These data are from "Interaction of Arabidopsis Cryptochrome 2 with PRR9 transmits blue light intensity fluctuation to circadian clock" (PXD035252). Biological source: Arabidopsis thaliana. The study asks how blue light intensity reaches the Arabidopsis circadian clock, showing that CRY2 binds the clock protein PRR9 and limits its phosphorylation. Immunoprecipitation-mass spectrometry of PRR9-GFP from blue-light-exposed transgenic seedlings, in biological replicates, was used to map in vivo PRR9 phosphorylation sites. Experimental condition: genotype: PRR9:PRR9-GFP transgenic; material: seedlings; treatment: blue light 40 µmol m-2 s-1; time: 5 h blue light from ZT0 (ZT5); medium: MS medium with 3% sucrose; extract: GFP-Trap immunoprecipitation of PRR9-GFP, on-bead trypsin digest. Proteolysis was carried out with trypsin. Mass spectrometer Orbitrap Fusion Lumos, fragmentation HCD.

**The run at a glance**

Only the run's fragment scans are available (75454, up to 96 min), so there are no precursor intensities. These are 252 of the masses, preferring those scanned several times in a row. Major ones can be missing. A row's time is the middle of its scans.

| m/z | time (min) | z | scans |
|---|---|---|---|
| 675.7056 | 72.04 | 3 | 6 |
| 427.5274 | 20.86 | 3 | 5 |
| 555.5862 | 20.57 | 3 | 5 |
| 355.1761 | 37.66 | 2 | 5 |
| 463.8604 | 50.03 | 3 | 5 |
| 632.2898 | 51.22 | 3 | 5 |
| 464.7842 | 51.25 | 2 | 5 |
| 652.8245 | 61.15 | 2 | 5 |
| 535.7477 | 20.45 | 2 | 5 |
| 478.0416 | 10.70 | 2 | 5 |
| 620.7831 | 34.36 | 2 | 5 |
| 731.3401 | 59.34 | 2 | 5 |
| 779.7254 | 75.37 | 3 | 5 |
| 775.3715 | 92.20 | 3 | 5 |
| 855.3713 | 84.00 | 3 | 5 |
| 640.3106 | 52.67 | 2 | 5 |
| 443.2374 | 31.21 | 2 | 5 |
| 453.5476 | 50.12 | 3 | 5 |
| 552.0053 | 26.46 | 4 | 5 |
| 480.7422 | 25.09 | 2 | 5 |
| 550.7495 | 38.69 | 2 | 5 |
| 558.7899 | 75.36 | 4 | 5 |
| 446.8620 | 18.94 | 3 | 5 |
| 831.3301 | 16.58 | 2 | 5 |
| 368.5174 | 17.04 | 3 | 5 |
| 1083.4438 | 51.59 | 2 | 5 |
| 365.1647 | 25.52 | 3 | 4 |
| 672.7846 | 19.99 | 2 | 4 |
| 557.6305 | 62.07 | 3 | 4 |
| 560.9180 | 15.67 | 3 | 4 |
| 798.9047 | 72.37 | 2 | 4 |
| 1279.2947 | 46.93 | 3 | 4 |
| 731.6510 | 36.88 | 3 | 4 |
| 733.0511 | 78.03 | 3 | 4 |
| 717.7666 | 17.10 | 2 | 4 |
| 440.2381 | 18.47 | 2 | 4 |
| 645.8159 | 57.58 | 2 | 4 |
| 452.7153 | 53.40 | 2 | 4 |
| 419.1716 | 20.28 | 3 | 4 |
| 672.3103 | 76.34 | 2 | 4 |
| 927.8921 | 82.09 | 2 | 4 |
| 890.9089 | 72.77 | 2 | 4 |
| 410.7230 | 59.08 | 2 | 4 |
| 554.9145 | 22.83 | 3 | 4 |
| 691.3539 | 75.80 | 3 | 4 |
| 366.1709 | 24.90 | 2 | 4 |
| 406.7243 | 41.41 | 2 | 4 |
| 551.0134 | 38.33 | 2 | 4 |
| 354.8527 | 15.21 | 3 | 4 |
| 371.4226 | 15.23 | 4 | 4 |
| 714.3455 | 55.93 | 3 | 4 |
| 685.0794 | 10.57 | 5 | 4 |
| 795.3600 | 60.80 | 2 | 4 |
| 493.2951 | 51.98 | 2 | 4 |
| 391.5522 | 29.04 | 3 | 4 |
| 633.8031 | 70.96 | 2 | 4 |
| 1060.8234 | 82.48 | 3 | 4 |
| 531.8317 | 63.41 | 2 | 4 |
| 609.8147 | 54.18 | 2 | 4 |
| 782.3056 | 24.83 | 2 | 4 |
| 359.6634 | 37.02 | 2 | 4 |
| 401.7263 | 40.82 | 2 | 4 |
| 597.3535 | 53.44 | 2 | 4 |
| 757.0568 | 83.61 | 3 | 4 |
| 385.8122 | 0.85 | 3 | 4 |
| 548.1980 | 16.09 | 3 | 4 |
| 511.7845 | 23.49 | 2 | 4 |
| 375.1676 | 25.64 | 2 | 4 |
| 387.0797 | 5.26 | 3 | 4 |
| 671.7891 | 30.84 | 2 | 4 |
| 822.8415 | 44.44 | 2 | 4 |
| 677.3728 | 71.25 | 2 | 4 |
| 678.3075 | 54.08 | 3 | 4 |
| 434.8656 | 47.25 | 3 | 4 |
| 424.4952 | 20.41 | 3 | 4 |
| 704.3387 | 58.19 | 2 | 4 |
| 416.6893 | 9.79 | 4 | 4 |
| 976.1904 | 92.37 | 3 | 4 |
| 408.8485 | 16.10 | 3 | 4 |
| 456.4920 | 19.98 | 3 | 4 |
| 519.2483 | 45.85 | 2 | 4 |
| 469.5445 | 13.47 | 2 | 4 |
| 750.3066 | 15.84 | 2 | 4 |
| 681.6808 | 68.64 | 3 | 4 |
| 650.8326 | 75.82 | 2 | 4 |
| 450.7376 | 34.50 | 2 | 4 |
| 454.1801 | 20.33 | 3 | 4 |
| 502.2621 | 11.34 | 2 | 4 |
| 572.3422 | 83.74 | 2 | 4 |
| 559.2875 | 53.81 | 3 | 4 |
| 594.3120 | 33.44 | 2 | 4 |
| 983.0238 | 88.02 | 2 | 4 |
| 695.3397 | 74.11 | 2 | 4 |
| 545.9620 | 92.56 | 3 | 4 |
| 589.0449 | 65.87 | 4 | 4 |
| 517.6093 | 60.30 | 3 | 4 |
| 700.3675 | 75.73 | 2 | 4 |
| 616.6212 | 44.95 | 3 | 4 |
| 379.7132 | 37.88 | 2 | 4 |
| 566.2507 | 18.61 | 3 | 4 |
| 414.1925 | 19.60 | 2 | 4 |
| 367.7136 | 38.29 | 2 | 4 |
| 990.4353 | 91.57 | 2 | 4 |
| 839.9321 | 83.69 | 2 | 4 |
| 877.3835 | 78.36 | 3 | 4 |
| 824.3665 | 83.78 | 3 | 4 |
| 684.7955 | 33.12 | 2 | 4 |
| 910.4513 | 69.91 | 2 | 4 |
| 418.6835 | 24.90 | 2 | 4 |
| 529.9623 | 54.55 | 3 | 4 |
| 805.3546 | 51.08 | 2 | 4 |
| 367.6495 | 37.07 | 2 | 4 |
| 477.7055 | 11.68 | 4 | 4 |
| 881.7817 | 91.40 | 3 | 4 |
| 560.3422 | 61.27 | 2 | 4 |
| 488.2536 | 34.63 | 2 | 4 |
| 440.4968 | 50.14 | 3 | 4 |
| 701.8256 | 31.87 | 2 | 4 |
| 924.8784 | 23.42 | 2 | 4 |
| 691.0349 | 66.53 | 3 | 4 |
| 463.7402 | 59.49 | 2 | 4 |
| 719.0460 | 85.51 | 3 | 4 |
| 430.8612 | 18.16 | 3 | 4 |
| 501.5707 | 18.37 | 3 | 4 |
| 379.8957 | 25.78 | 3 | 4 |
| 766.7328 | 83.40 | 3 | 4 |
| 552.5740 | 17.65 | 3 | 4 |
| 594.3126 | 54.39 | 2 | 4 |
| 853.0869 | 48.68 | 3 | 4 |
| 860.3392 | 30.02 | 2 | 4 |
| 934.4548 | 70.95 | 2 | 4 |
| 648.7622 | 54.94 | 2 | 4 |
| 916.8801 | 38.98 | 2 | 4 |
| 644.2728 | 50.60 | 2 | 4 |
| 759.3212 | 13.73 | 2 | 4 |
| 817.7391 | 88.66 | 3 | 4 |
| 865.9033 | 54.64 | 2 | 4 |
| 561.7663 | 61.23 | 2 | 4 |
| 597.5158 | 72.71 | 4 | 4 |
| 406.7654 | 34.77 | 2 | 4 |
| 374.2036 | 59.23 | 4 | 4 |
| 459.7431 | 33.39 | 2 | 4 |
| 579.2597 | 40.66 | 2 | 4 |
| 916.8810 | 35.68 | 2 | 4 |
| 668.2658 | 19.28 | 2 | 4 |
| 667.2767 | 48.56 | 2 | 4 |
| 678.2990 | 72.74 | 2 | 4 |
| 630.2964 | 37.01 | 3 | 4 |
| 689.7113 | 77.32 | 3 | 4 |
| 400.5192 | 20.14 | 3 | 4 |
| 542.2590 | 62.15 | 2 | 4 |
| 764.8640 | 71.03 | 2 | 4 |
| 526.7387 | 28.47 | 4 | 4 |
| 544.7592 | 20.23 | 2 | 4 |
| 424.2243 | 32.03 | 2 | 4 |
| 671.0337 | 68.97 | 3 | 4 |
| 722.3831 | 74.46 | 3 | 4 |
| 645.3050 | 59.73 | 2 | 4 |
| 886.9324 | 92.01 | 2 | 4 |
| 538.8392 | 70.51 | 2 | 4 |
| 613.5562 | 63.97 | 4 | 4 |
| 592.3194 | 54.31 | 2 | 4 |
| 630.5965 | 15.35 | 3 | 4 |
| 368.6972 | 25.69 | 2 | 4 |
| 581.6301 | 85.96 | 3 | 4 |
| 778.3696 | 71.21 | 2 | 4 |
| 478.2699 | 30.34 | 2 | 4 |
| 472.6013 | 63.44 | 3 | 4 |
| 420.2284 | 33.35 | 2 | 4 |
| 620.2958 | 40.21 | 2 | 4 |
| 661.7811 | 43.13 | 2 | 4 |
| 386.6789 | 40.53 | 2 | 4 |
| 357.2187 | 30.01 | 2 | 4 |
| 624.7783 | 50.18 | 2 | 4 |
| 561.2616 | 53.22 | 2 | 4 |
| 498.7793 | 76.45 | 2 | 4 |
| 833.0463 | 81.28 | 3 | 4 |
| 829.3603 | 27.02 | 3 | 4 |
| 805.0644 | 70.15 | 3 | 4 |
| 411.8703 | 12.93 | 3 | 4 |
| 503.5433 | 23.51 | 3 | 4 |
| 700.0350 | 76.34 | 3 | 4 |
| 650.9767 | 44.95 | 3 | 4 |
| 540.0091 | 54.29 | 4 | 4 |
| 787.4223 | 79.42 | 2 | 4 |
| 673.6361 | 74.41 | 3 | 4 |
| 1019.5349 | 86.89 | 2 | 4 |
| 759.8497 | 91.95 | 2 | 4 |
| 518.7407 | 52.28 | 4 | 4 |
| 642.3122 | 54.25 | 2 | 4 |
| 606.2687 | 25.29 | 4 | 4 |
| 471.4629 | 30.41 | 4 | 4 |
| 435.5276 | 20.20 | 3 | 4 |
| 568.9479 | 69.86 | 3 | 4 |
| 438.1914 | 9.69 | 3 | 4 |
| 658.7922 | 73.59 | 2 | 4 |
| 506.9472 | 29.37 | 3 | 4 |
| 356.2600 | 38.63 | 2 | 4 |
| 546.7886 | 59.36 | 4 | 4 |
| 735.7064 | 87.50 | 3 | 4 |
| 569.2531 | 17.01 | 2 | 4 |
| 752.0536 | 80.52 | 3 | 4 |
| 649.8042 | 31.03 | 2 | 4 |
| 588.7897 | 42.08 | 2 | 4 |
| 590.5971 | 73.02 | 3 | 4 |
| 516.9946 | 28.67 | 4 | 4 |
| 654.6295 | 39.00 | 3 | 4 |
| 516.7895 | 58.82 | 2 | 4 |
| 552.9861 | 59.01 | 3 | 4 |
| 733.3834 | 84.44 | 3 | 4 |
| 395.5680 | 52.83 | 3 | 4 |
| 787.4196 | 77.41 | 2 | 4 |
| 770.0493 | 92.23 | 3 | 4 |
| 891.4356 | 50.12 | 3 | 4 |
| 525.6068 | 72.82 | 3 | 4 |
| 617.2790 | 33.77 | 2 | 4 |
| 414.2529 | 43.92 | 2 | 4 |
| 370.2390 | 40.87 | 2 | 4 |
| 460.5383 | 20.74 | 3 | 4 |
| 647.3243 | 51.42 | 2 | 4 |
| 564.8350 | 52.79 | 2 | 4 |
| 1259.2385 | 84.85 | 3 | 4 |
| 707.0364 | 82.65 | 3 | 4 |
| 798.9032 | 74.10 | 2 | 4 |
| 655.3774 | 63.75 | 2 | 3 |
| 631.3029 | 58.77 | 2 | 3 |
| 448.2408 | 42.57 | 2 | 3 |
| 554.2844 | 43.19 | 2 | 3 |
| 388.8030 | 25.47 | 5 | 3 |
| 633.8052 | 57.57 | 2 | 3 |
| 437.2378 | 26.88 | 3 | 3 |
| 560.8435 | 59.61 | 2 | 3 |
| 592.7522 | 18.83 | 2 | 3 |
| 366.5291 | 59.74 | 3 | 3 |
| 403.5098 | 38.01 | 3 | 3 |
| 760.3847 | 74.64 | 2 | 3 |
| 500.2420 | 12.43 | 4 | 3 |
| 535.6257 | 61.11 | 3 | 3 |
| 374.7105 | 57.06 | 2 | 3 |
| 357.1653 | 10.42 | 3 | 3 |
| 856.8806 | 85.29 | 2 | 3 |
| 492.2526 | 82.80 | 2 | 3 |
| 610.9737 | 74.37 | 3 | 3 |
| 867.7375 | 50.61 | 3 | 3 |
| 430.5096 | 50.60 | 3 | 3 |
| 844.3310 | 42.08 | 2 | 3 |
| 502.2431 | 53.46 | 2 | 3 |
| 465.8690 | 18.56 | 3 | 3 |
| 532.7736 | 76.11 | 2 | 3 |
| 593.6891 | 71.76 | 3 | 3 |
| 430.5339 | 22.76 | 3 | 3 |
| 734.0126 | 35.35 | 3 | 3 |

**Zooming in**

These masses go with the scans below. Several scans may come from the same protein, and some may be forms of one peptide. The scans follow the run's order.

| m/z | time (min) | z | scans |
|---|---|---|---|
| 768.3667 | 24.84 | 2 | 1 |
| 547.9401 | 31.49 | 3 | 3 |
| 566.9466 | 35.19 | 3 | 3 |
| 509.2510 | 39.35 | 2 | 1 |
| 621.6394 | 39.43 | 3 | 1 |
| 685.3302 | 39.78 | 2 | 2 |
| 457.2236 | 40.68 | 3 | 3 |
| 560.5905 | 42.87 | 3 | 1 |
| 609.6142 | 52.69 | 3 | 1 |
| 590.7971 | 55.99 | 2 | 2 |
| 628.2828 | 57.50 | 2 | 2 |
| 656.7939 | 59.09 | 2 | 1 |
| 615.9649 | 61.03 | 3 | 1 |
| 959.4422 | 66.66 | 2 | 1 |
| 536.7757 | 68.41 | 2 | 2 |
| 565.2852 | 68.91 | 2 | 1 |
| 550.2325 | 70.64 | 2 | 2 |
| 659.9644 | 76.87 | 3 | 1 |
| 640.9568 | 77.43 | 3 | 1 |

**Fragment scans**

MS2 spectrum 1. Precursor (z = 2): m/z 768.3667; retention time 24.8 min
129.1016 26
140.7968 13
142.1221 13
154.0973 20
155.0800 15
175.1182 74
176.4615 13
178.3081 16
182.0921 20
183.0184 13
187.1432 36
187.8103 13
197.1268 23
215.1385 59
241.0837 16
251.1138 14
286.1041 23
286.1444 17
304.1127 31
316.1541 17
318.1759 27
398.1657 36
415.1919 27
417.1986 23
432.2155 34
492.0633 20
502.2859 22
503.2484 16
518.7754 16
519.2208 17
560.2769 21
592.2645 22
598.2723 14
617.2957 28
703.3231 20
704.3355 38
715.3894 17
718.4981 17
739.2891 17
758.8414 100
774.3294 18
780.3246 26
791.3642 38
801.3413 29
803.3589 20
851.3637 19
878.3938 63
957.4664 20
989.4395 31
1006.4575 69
Fragment ions: 129.1016 is y1-H2O, 187.1432 is a2, 197.1268 is b2-H2O, 215.1385 is b2, 286.1041 is int. TSD-H2O, 304.1127 is int. TSD, 318.1759 is y3, 415.1919 is y4-NH3, 417.1986 is b4, 432.2155 is y4, 503.2484 is y5, 560.2769 is y6, 617.2957 is y7, 703.3231 is y16-NH3++, 704.3355 is y8, 774.3294 is y9-NH3, 791.3642 is y9, 878.3938 is y10, 989.4395 is y12-NH3, 1006.4575 is y12
Best candidate: LTSDLGASSSGGANNGK
Confidence in the match: confident, 99%
From: Pyrophosphate-energized vacuolar membrane proton pump 1 (AVP1, P31414)

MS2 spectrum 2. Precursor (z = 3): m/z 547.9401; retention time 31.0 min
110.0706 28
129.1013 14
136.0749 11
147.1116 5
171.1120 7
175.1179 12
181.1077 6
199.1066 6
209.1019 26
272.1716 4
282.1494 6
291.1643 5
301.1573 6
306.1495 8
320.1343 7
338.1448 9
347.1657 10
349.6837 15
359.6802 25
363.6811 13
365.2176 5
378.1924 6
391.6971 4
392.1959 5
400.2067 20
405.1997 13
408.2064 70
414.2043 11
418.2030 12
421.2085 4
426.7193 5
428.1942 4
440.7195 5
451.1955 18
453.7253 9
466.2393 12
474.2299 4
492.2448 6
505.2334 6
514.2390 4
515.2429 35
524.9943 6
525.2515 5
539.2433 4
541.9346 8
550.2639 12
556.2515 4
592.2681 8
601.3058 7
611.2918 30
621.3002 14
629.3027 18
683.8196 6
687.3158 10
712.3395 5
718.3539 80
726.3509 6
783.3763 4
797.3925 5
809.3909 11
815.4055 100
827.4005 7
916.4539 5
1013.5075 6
Fragment ions: 110.0706 is imm H, 129.1013 is y1-H2O, 136.0749 is imm Y, 147.1116 is y1, 171.1120 is int. AV, 181.1077 is a2, 199.1066 is int. PT, 209.1019 is b2, 291.1643 is y3, 306.1495 is b5-H2O++, 320.1343 is b3-H2O, 338.1448 is b3, 359.6802 is y7++, 363.6811 is b6++, 365.2176 is int. PPAV, 405.1997 is b7-H2O++, 408.2064 is y8++, 414.2043 is b7++, 421.2085 is int. EKY, 428.1942 is int. PAVC[Carbamidomethyl], 451.1955 is y4, 453.7253 is b8-H2O++, 466.2393 is b4, 492.2448 is int. AEKY, 541.9346 is prec-H2O+++, 550.2639 is y5, 601.3058 is a5, 611.2918 is b5-H2O, 621.3002 is y6, 629.3027 is b5, 718.3539 is y7, 726.3509 is b6, 797.3925 is y8-H2O, 809.3909 is b7-H2O, 815.4055 is y8, 827.4005 is b7, 916.4539 is y9, 1013.5075 is y10
Best candidate: HAEKYPTPPAVC[Carbamidomethyl]SGK
Confidence in the match: confident, 99%
From: Catalase-2 (CAT2, P25819)

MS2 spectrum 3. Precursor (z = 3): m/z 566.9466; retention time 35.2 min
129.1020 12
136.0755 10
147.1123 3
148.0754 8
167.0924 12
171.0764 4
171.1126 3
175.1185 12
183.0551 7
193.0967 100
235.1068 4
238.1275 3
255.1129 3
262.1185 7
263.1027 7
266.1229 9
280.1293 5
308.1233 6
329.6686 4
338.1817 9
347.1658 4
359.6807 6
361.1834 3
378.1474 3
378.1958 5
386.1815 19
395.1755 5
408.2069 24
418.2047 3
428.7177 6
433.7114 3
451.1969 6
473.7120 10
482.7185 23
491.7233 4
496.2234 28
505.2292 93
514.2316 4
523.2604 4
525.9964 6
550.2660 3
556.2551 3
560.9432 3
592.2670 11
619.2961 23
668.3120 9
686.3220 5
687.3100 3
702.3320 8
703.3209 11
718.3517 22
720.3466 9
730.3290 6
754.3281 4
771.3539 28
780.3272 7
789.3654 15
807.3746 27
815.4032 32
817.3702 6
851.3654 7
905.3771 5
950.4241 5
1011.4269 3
Fragment ions: 129.1020 is y1-H2O, 136.0755 is imm Y, 147.1123 is y1, 167.0924 is a1, 238.1275 is a2, 266.1229 is b2, 359.6807 is y7++, 408.2069 is y8++, 433.7114 is b7-H2O++, 451.1969 is y4, 523.2604 is b4, 550.2660 is y5, 560.9432 is prec-H2O+++, 668.3120 is b5-H2O, 686.3220 is b5, 718.3517 is y7, 815.4032 is y8
Best candidate: [Carbamidomethyl]-HAEKYPTPPAVC[Carbamidomethyl]SGK
Confidence in the match: tentative, 50%
Close rivals: H[Carbamidomethyl]AEKYPTPPAVC[Carbamidomethyl]SGK (doubtful, 25%)
The peaks do not settle the modification site.
From: Catalase-2 (CAT2, P25819), if the peptide is right

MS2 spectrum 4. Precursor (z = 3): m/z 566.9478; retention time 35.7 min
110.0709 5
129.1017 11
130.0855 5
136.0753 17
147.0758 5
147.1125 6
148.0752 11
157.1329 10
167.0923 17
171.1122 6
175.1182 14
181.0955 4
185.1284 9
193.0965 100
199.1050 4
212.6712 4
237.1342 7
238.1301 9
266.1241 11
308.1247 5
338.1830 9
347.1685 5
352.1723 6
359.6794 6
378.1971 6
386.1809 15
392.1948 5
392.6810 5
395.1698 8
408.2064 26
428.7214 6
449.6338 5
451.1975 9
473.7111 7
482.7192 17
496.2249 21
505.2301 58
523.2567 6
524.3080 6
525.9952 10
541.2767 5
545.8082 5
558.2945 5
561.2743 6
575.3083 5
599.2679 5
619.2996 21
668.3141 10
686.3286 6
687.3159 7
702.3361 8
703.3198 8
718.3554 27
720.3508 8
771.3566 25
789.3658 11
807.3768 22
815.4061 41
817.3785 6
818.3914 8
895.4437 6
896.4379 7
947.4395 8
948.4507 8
Fragment ions: 110.0709 is imm H, 129.1017 is y1-H2O, 130.0855 is y1-NH3, 136.0753 is imm Y, 147.1125 is y1, 167.0923 is a1, 238.1301 is a2, 266.1241 is b2, 359.6794 is y7++, 392.1948 is b6++, 395.1698 is b3, 408.2064 is y8++, 451.1975 is y4, 523.2567 is b4, 561.2743 is prec-NH3+++, 668.3141 is b5-H2O, 686.3286 is b5, 718.3554 is y7, 815.4061 is y8
Best candidate: [Carbamidomethyl]-HAEKYPTPPAVC[Carbamidomethyl]SGK
Confidence in the match: tentative, 45%
Close rivals: H[Carbamidomethyl]AEKYPTPPAVC[Carbamidomethyl]SGK (doubtful, 25%)
The peaks do not settle the modification site.
From: Catalase-2 (CAT2, P25819), if the peptide is right

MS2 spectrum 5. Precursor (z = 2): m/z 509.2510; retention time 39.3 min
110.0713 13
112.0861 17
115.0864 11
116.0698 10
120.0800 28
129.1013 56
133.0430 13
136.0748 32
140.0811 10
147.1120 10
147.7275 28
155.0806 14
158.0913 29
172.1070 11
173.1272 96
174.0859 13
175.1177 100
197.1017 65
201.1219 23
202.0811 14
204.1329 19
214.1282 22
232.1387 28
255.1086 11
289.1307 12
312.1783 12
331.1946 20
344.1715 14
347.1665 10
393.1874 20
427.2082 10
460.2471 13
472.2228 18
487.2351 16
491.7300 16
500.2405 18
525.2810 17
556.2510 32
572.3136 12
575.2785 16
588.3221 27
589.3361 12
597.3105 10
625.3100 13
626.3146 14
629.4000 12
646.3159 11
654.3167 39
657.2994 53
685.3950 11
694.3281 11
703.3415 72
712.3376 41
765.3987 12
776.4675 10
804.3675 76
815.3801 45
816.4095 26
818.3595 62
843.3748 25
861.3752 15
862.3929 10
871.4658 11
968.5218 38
Fragment ions: 112.0861 is imm R-NH3, 158.0913 is y1-NH3, 173.1272 is a2, 175.1177 is y1, 201.1219 is b2, 214.1282 is y2-H2O, 232.1387 is y2, 347.1665 is y3, 460.2471 is y4, 500.2405 is prec-H2O++, 575.2785 is y5, 646.3159 is y6, 654.3167 is b7-NH3, 703.3415 is y7, 815.3801 is a9, 843.3748 is b9
Best candidate: SLNGADLDGR
Confidence in the match: confident, 99%
From: 29 kDa ribonucleoprotein, chloroplastic (CP29A, Q43349)

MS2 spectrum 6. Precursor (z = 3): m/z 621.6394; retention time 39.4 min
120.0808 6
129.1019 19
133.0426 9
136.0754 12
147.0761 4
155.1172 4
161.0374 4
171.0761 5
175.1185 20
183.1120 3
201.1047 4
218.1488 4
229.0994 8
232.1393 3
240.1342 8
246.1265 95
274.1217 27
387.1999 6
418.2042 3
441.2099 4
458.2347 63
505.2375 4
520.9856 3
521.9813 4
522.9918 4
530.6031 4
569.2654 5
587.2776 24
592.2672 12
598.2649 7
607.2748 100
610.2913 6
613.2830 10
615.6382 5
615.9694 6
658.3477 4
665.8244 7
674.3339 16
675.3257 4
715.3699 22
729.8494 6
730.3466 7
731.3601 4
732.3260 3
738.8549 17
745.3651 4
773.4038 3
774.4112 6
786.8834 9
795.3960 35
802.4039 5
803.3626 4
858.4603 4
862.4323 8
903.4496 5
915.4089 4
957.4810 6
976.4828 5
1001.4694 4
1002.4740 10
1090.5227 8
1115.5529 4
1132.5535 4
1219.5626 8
Fragment ions: 120.0808 is imm F, 133.0426 is a1, 175.1185 is y1, 246.1265 is a2, 274.1217 is b2, 441.2099 is y4-NH3, 458.2347 is y4, 530.6031 is y13+++, 569.2654 is y5-H2O, 587.2776 is y5, 610.2913 is y10++, 615.6382 is prec-H2O+++, 615.9694 is prec-H2O+++ 13C, 665.8244 is y11-NH3++, 674.3339 is y11++, 715.3699 is y6, 729.8494 is y12-H2O++, 730.3466 is y12-NH3++, 738.8549 is y12++, 786.8834 is y13-NH3++, 795.3960 is y13++, 862.4323 is y7, 976.4828 is y8, 1001.4694 is b8, 1090.5227 is y9, 1219.5626 is y10
Best candidate: C[Carbamidomethyl]IIEKENNFKEPGER
Confidence in the match: confident, 99%
From: Catalase-2 (CAT2, P25819)

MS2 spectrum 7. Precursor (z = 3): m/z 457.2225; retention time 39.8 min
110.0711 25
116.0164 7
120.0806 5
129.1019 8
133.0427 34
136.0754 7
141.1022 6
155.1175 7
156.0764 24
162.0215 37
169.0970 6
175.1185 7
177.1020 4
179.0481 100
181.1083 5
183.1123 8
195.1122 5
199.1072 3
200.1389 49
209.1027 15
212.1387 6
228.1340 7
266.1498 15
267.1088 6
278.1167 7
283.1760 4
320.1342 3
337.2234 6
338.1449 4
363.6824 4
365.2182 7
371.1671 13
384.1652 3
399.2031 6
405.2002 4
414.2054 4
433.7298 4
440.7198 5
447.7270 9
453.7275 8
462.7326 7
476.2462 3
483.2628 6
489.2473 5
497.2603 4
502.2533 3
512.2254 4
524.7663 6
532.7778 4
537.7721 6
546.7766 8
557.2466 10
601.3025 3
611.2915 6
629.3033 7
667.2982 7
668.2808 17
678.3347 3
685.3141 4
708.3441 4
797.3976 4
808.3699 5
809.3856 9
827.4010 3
Against scan 2, this peptide measures about 272.15 Da lighter. Recurring here: scan 2's b2, b3, b5, b6++, b7 and b7++. Moved by the same mass: that scan's y4 to 179.0481 (y1 here), y5 to 278.1167 (y2 here).
Fragment ions: 110.0711 is imm H, 133.0427 is imm C(cam), 136.0754 is imm Y, 179.0481 is y1, 181.1083 is a2, 209.1027 is b2, 266.1498 is int. PPA, 278.1167 is y2, 320.1342 is b3-H2O, 338.1449 is b3, 363.6824 is b6++, 365.2182 is int. PPAV, 405.2002 is b7-H2O++, 414.2054 is b7++, 453.7275 is b8-H2O++, 462.7326 is b8++, 502.2533 is b9-H2O++, 537.7721 is b10-H2O++, 546.7766 is b10++, 611.2915 is b5-H2O, 629.3033 is b5, 708.3441 is b6-H2O, 809.3856 is b7-H2O, 827.4010 is b7
Best candidate: HAEKYPTPPAVC[Carbamidomethyl]
Confidence in the match: confident, 99%
From: Catalase-2 (CAT2, P25819)

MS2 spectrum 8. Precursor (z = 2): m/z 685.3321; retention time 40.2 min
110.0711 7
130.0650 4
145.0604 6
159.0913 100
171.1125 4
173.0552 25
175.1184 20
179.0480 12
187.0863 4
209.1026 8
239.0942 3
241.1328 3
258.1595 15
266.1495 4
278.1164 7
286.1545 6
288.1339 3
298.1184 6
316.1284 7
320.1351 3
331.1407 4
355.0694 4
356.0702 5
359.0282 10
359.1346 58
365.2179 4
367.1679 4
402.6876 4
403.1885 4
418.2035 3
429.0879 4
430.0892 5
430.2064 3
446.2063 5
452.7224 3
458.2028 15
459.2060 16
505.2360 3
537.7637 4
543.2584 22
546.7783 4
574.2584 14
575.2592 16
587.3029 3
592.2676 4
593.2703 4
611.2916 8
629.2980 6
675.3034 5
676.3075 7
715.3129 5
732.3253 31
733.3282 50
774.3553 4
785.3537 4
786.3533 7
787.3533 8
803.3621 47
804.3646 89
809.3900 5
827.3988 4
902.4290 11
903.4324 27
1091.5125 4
The same neutral mass as scan 7, at another charge and at about the same time. The peaks in common include scan 7's b2, b5, b7, b10++, y1 and y2.
Fragment ions: 110.0711 is imm H, 179.0480 is y1, 209.1026 is b2, 278.1164 is y2, 320.1351 is b3-H2O, 331.1407 is y3-H2O, 446.2063 is y4, 543.2584 is y5, 546.7783 is b10++, 587.3029 is b11-H2O++, 611.2916 is b5-H2O, 629.2980 is b5, 809.3900 is b7-H2O, 827.3988 is b7
Best candidate: HAEKYPTPPAVC[Carbamidomethyl]
Confidence in the match: fairly confident, 85%
From: Catalase-2 (CAT2, P25819)

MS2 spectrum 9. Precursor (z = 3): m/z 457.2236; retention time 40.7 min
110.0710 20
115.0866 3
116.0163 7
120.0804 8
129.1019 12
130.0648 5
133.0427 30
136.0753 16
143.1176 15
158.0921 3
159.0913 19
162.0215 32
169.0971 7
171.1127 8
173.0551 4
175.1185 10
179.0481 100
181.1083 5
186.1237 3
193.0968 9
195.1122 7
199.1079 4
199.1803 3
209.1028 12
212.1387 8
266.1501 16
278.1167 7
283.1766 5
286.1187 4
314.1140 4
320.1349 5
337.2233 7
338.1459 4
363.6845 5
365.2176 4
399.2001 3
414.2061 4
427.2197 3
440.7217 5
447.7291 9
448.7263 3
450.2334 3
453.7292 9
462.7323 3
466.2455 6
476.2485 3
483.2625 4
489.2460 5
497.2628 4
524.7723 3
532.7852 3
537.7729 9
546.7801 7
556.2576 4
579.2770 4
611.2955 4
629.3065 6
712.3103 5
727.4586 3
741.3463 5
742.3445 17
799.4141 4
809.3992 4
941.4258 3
The same neutral mass as scan 8, at another charge and at about the same time. Shared peaks include that scan's b2, b5, b10++, y1 and y2.
Fragment ions: 110.0710 is imm H, 133.0427 is imm C(cam), 136.0753 is imm Y, 143.1176 is int. AV-CO, 169.0971 is int. PA, 171.1127 is int. AV, 179.0481 is y1, 181.1083 is a2, 195.1122 is int. PP, 199.1079 is int. PT, 209.1028 is b2, 266.1501 is int. PPA, 278.1167 is y2, 320.1349 is b3-H2O, 338.1459 is b3, 363.6845 is b6++, 365.2176 is int. PPAV, 414.2061 is b7++, 453.7292 is b8-H2O++, 462.7323 is b8++, 466.2455 is b4, 537.7729 is b10-H2O++, 546.7801 is b10++, 611.2955 is b5-H2O, 629.3065 is b5, 809.3992 is b7-H2O
Best candidate: HAEKYPTPPAVC[Carbamidomethyl]
Confidence in the match: confident, 99%
From: Catalase-2 (CAT2, P25819)

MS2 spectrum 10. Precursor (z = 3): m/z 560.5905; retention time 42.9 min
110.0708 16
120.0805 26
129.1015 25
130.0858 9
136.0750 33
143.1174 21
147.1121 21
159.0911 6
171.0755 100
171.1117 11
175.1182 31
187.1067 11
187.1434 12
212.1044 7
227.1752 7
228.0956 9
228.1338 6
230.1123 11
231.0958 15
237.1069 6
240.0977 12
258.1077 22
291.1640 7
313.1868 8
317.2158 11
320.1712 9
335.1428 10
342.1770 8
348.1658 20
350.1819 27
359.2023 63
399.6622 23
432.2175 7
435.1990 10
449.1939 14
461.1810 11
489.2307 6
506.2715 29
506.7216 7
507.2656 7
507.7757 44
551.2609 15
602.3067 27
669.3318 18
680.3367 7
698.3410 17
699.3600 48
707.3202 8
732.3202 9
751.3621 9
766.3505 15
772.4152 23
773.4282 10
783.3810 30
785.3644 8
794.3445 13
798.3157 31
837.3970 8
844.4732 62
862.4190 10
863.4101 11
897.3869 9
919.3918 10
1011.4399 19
Fragment ions: 110.0708 is imm H, 120.0805 is imm F, 136.0750 is imm Y, 175.1182 is y1, 335.1428 is b5++, 342.1770 is y3-NH3, 359.2023 is y3, 399.6622 is b6++, 449.1939 is b7++, 506.2715 is y4, 669.3318 is y5, 766.3505 is y6-NH3, 783.3810 is y6, 798.3157 is b6, 897.3869 is b7, 1011.4399 is b8
Best candidate: MHRDEEVNYFPSR
Confidence in the match: confident, 99%
From: Catalase-2 (CAT2, P25819) (or a close relative)

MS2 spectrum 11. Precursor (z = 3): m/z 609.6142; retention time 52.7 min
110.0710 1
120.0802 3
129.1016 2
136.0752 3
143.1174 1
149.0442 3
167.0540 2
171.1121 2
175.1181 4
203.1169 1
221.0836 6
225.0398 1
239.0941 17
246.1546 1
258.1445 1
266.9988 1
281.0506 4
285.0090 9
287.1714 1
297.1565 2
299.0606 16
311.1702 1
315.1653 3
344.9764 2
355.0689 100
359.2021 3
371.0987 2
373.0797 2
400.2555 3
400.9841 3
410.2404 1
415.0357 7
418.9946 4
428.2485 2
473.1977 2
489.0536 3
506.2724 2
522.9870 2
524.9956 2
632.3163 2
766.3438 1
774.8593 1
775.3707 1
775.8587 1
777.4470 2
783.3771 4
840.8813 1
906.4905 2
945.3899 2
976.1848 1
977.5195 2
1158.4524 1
Relative to scan 10, this peptide measures about 147.07 Da heavier. The peaks in common include that scan's y1, y3, y4 and y6. Shifted by that mass, divided by the ion's charge: that scan's b6 to 945.3899 (b7 here), b6++ to 473.1977 (b7++ here).
Fragment ions: 110.0710 is imm H, 120.0802 is imm F, 136.0752 is imm Y, 175.1181 is y1, 359.2021 is y3, 473.1977 is b7++, 506.2724 is y4, 766.3438 is y6-NH3, 774.8593 is y12++, 783.3771 is y6, 945.3899 is b7
Best candidate: FMHRDEEVNYFPSR
Confidence in the match: fairly confident, 90%
From: Catalase-2 (CAT2, P25819) (or a close relative)

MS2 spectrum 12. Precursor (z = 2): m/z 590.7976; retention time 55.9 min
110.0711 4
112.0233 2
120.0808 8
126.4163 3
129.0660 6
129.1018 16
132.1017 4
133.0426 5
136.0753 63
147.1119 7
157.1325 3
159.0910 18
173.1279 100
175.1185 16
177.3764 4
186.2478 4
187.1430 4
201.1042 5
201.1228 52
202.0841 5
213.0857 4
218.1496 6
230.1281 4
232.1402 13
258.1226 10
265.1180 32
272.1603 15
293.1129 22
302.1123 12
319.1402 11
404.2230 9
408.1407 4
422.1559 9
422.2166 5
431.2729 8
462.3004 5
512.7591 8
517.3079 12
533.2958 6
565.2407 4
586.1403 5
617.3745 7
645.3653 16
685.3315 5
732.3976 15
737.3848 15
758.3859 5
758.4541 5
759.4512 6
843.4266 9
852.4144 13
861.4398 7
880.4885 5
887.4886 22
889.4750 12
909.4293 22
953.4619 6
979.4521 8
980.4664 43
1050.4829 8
Fragment ions: 120.0808 is imm F, 129.1018 is y1-H2O, 147.1119 is y1, 173.1279 is a2, 201.1228 is b2, 218.1496 is y2, 272.1603 is b3, 533.2958 is y5, 737.3848 is y7, 852.4144 is y8, 909.4293 is y9, 980.4664 is y10
Best candidate: SLAGDGFDTVAK
Confidence in the match: confident, 99%
From: Peroxidase 16 (PER16, Q96518)
Probable co-eluting peptide: YEELQITAGR, charge 2, m/z 590.30; its peaks: 175.1185 is y1, 232.1402 is y2, 293.1129 is b2, 404.2230 is y4, 422.1559 is b3, 517.3079 is y5, 645.3653 is y6, 758.4541 is y7, 887.4886 is y8

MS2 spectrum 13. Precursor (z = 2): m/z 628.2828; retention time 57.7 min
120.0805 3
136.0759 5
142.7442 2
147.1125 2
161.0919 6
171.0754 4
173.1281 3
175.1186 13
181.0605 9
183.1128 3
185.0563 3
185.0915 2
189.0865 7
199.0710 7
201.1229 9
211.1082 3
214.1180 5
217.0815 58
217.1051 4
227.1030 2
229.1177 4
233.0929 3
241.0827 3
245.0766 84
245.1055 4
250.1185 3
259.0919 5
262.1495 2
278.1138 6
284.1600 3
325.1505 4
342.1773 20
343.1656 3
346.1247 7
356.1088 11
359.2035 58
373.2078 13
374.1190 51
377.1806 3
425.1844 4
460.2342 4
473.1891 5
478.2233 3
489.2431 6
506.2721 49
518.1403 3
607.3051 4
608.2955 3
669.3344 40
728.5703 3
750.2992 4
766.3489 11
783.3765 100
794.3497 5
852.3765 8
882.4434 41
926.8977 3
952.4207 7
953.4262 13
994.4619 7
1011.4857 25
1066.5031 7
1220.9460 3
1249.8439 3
Relative to scan 10, the neutral mass is about 424.20 Da lighter. Shared peaks include that scan's y1, y3, y4, y5 and y6. Moved by the same mass: that scan's b6 to 374.1190 (b3 here), b7 to 473.1891 (b4 here).
Fragment ions: 120.0805 is imm F, 136.0759 is imm Y, 175.1186 is y1, 185.0915 is int. PS, 201.1229 is int. EV-CO, 211.1082 is int. EV-H2O, 214.1180 is int. VN, 217.0815 is a2, 229.1177 is int. EV, 241.0827 is int. EE-H2O, 245.0766 is b2, 250.1185 is int. NY-CO, 259.0919 is int. EE, 262.1495 is y2, 278.1138 is int. NY, 342.1773 is y3-NH3, 346.1247 is a3, 356.1088 is b3-H2O, 359.2035 is y3, 374.1190 is b3, 377.1806 is int. VNY, 425.1844 is int. NYF, 473.1891 is b4, 489.2431 is y4-NH3, 506.2721 is y4, 669.3344 is y5, 750.2992 is b6, 766.3489 is y6-NH3, 783.3765 is y6, 882.4434 is y7, 994.4619 is y8-NH3, 1011.4857 is y8
Best candidate: DEEVNYFPSR
Confidence in the match: confident, 99%
From: Catalase-2 (CAT2, P25819) (or a close relative)

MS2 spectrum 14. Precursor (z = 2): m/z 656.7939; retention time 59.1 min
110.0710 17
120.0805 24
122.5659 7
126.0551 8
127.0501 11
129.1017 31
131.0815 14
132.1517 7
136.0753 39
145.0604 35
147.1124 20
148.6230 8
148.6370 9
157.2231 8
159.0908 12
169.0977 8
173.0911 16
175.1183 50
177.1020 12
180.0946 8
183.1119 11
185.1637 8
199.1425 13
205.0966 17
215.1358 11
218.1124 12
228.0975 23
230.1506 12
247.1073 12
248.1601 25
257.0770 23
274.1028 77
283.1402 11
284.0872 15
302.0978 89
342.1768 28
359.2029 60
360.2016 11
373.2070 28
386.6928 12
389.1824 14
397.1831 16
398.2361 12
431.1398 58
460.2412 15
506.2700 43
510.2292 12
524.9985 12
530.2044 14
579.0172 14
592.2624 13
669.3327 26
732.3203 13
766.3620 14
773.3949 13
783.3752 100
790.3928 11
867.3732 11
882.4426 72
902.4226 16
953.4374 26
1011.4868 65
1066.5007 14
Compared with scan 13, the neutral mass is about 57.02 Da heavier. The peaks in common include that scan's y1, y3, y4, y5, y6, y7 and y8. Shifted by that mass: that scan's b2 to 302.0978, b3 to 431.1398, b4 to 530.2044.
Fragment ions: 120.0805 is imm F, 136.0753 is imm Y, 145.0604 is a1, 175.1183 is y1, 274.1028 is a2, 284.0872 is b2-H2O, 302.0978 is b2, 342.1768 is y3-NH3, 359.2029 is y3, 431.1398 is b3, 506.2700 is y4, 530.2044 is b4, 669.3327 is y5, 783.3752 is y6, 882.4426 is y7, 1011.4868 is y8
Best candidate: [Carbamidomethyl]-DEEVNYFPSR
Confidence in the match: leaning, 70%
From: Catalase-2 (CAT2, P25819) (or a close relative), if the peptide is right

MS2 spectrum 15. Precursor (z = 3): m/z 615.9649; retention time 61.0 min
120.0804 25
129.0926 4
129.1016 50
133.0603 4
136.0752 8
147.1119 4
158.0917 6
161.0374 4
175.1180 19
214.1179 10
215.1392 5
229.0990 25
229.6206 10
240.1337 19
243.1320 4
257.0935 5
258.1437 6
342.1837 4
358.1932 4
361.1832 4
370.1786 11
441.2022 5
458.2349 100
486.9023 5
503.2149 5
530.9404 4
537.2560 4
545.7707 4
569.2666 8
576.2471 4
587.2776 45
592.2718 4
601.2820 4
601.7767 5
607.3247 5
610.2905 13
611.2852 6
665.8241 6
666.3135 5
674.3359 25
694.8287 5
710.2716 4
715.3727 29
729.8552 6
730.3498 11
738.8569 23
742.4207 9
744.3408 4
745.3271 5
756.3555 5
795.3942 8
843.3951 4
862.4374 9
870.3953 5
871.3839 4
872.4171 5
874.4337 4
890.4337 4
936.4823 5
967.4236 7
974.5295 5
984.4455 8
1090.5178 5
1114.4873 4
Against scan 6, the neutral mass is about 17.02 Da lighter. The peaks in common include scan 6's y5, y6, y7, y9, y10++, y11++, y12++ and y13++. Shifted by that mass: that scan's b2 to 257.0935, b8 to 984.4455.
Fragment ions: 120.0804 is imm F, 158.0917 is y1-NH3, 175.1180 is y1, 215.1392 is int. IE-CO, 229.0990 is a2, 229.6206 is y4++, 240.1337 is int. EK-H2O, 243.1320 is int. IE, 257.0935 is b2, 258.1437 is int. EK, 342.1837 is a3, 358.1932 is y6++, 361.1832 is y3, 370.1786 is b3, 441.2022 is y4-NH3, 458.2349 is y4, 537.2560 is y9-NH3++, 545.7707 is y9++, 569.2666 is y5-H2O, 587.2776 is y5, 601.2820 is y10-H2O++, 601.7767 is y10-NH3++, 610.2905 is y10++, 665.8241 is y11-NH3++, 674.3359 is y11++, 694.8287 is b11++, 715.3727 is y6, 729.8552 is y12-H2O++, 730.3498 is y12-NH3++, 738.8569 is y12++, 756.3555 is b6, 795.3942 is y13++, 862.4374 is y7, 870.3953 is b7, 967.4236 is b8-NH3, 984.4455 is b8, 1090.5178 is y9, 1114.4873 is b9-NH3
Best candidate: C[Pyro-carbamidomethyl]IIEKENNFKEPGER
Confidence in the match: leaning, 75%
From: Catalase-2 (CAT2, P25819), if the peptide is right

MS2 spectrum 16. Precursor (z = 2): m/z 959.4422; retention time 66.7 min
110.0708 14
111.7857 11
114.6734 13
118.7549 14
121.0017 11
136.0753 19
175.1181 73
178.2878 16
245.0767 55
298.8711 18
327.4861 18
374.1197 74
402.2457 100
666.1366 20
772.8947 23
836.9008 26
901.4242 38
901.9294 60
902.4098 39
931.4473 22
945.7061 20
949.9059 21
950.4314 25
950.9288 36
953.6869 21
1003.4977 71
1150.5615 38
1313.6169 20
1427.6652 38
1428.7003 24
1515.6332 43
Fragment ions: 136.0753 is imm Y, 175.1181 is y1, 245.0767 is b2, 374.1197 is b3, 402.2457 is y3, 836.9008 is y13++, 901.4242 is y14++, 901.9294 is y14++ 13C, 950.4314 is prec-NH3++, 950.9288 is prec-NH3++ 13C, 1003.4977 is y8-NH3, 1150.5615 is y9-NH3, 1313.6169 is y10-NH3, 1427.6652 is y11-NH3, 1515.6332 is b12
Best candidate: DEEVNYFPSRYDQVR as its M+1 isotope
Confidence in the match: fairly confident, 90%
From: Catalase-2 (CAT2, P25819)

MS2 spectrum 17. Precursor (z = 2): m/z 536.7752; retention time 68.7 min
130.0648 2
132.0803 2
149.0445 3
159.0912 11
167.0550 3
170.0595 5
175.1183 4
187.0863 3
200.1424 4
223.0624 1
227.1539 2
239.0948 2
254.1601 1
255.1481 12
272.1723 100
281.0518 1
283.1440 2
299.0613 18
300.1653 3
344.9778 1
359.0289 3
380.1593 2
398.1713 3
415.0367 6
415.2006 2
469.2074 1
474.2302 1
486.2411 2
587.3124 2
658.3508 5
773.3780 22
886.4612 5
Fragment ions: 159.0912 is imm W, 175.1183 is y1, 254.1601 is y2-H2O, 255.1481 is y2-NH3, 272.1723 is y2, 300.1653 is b2, 415.2006 is b3, 474.2302 is y4, 486.2411 is b4, 587.3124 is y5, 658.3508 is y6, 773.3780 is y7, 886.4612 is y8
Best candidate: WIDALSDPR
Confidence in the match: confident, 99%
From: Catalase-2 (CAT2, P25819)

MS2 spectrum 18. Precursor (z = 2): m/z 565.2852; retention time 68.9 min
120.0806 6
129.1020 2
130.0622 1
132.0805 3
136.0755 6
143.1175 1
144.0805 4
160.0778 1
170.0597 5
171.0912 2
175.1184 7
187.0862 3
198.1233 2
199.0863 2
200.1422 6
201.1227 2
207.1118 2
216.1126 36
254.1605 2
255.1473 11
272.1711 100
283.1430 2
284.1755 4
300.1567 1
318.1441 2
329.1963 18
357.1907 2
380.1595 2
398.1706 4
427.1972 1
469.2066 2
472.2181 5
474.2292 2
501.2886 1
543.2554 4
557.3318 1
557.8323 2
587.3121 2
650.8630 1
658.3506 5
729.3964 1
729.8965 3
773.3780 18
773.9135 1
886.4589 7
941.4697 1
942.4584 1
Relative to scan 17, this peptide measures about 57.02 Da heavier. The peaks in common include that scan's y1, y2, y4, y5, y6, y7 and y8. Shifted by that mass: that scan's b2 to 357.1907, b3 to 472.2181, b4 to 543.2554.
Fragment ions: 175.1184 is y1, 201.1227 is int. LS, 216.1126 is a1, 254.1605 is y2-H2O, 255.1473 is y2-NH3, 272.1711 is y2, 300.1567 is int. IDA, 329.1963 is a2, 357.1907 is b2, 472.2181 is b3, 474.2292 is y4, 543.2554 is b4, 587.3121 is y5, 658.3506 is y6, 773.3780 is y7, 886.4589 is y8
Best candidate: [Carbamidomethyl]-WIDALSDPR
Confidence in the match: fairly confident, 90%
From: Catalase-2 (CAT2, P25819)

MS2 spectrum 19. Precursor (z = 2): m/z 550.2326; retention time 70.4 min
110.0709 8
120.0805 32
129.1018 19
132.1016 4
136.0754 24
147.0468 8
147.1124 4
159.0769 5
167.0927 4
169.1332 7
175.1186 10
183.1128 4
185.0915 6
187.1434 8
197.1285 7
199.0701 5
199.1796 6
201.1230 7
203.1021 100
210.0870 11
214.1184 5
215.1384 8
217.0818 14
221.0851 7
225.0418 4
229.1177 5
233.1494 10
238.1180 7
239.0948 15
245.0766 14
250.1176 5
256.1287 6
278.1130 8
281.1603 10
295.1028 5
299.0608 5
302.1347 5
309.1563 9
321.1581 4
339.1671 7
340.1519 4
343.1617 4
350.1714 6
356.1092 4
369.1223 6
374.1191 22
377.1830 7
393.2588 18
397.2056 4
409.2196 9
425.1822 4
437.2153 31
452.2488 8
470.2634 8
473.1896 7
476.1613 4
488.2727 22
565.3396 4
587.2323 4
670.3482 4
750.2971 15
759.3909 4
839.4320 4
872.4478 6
Relative to scan 13, this peptide measures about 156.10 Da lighter. The peaks in common include scan 13's b2, b3, b4 and b6. Moved by the same mass: that scan's y3 to 203.1021 (y2 here), y4 to 350.1714 (y3 here).
Fragment ions: 120.0805 is imm F, 136.0754 is imm Y, 185.0915 is y2-H2O, 203.1021 is y2, 217.0818 is a2, 245.0766 is b2, 343.1617 is int. EVN, 350.1714 is y3, 356.1092 is b3-H2O, 374.1191 is b3, 377.1830 is int. VNY, 425.1822 is int. NYF, 473.1896 is b4, 587.2323 is b5, 750.2971 is b6
Best candidate: DEEVNYFPS
Confidence in the match: confident, 99%
From: Catalase-2 (CAT2, P25819) (or a close relative)

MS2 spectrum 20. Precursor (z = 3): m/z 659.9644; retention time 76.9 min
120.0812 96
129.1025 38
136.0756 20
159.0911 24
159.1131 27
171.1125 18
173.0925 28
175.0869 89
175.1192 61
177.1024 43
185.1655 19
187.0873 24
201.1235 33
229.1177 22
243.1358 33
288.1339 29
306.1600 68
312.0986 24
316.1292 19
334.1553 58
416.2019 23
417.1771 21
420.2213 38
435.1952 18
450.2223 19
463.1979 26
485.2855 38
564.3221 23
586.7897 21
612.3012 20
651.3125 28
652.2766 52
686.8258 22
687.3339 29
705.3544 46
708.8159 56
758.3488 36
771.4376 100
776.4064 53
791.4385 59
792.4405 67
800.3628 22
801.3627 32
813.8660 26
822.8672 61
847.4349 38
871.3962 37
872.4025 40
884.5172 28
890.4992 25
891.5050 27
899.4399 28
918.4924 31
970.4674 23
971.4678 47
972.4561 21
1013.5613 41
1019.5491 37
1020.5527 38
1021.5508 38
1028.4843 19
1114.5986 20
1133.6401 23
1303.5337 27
Fragment ions: 120.0812 is imm F, 159.0911 is imm W, 175.1192 is y1, 306.1600 is a2, 334.1553 is b2, 420.2213 is y4, 450.2223 is y8++, 463.1979 is b3, 652.2766 is y11++, 687.3339 is y7-H2O, 705.3544 is y7, 708.8159 is y12++, 758.3488 is y13++, 813.8660 is y14-H2O++, 822.8672 is y14++, 899.4399 is y8, 1028.4843 is y9, 1303.5337 is y11
Best candidate: FWEVIC[Carbamidomethyl]DEH[Carbamidomethyl]GIDSTGR
Confidence in the match: leaning, 75%
From: Tubulin beta-5 chain (TUBB5, P29513), if the peptide is right

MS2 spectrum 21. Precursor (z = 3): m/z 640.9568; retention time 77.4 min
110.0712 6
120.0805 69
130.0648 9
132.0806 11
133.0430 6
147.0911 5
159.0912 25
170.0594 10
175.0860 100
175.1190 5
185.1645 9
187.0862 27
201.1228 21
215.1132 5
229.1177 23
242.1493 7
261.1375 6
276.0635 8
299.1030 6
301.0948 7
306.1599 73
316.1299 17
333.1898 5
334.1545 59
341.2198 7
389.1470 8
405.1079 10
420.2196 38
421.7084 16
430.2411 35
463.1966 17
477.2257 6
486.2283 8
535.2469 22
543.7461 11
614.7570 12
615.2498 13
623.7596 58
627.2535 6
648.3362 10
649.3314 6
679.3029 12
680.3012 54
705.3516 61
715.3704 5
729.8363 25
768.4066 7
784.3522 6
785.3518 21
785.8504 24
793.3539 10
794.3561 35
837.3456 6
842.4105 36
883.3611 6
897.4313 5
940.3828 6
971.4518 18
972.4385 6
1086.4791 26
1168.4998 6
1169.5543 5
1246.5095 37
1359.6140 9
Fragment ions: 110.0712 is imm H, 120.0805 is imm F, 133.0430 is imm C(cam), 159.0912 is imm W, 175.1190 is y1, 201.1228 is int. EV-CO, 215.1132 is y2-NH3, 229.1177 is int. EV, 276.0635 is int. C[Carbamidomethyl]D, 306.1599 is a2, 316.1299 is int. WE, 333.1898 is y3, 334.1545 is b2, 389.1470 is int. IC[Carbamidomethyl]D, 405.1079 is int. C[Carbamidomethyl]DE, 420.2196 is y4, 421.7084 is y8++, 463.1966 is b3, 477.2257 is y9-H2O++, 486.2283 is y9++, 535.2469 is y5, 543.7461 is y10++, 614.7570 is y11-H2O++, 615.2498 is y11-NH3++, 623.7596 is y11++, 648.3362 is y6, 680.3012 is y12++, 705.3516 is y7, 729.8363 is y13++, 785.3518 is y14-H2O++, 785.8504 is y14-H2O++ 13C, 794.3561 is y14++, 842.4105 is y8, 971.4518 is y9, 1086.4791 is y10, 1246.5095 is y11
Best candidate: FWEVIC[Carbamidomethyl]DEHGIDSTGR
Confidence in the match: confident, 99%
From: Tubulin beta-5 chain (TUBB5, P29513)

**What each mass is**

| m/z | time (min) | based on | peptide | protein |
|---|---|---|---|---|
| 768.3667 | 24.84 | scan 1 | LTSDLGASSSGGANNGK | AVP1 |
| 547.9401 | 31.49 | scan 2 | HAEKYPTPPAVC[Carbamidomethyl]SGK | CAT2 |
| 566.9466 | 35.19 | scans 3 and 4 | [Carbamidomethyl]-HAEKYPTPPAVC[Carbamidomethyl]SGK (only a guess) | CAT2, if the peptide is right |
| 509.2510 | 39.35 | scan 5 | SLNGADLDGR | CP29A |
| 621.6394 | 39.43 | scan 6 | C[Carbamidomethyl]IIEKENNFKEPGER | CAT2 |
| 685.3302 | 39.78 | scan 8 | HAEKYPTPPAVC[Carbamidomethyl] | CAT2 |
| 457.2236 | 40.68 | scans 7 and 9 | HAEKYPTPPAVC[Carbamidomethyl] | CAT2 |
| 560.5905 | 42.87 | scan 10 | MHRDEEVNYFPSR | CAT2 (or a close relative) |
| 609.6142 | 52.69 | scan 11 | FMHRDEEVNYFPSR | CAT2 (or a close relative) |
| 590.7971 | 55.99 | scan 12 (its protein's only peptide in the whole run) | SLAGDGFDTVAK | PER16 (rests on one peptide) |
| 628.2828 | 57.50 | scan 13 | DEEVNYFPSR | CAT2 (or a close relative) |
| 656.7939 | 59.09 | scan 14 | [Carbamidomethyl]-DEEVNYFPSR (uncertain) | CAT2 (or a close relative), if the peptide is right |
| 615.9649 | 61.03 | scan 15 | C[Pyro-carbamidomethyl]IIEKENNFKEPGER (uncertain) | CAT2, if the peptide is right |
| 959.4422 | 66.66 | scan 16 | DEEVNYFPSRYDQVR as its M+1 isotope | CAT2 |
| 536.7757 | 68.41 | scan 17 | WIDALSDPR | CAT2 |
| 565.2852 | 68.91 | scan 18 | [Carbamidomethyl]-WIDALSDPR | CAT2 |
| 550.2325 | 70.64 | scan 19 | DEEVNYFPS | CAT2 (or a close relative) |
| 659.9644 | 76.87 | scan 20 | FWEVIC[Carbamidomethyl]DEH[Carbamidomethyl]GIDSTGR (uncertain) | TUBB5, if the peptide is right |
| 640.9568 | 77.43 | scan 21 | FWEVIC[Carbamidomethyl]DEHGIDSTGR | TUBB5 |

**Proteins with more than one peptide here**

- Scans 2, 6, 7, 8, 9, 10, 11, 13, 16, 17, 18 and 19: 9 peptides of Catalase-2 (CAT2, P25819). These scans cover residues 383-416, 420-434 and 450-458 of its 492 residues. 4 of the peptides could also come from a close relative. Scans 3, 4, 14 and 15 may belong here too.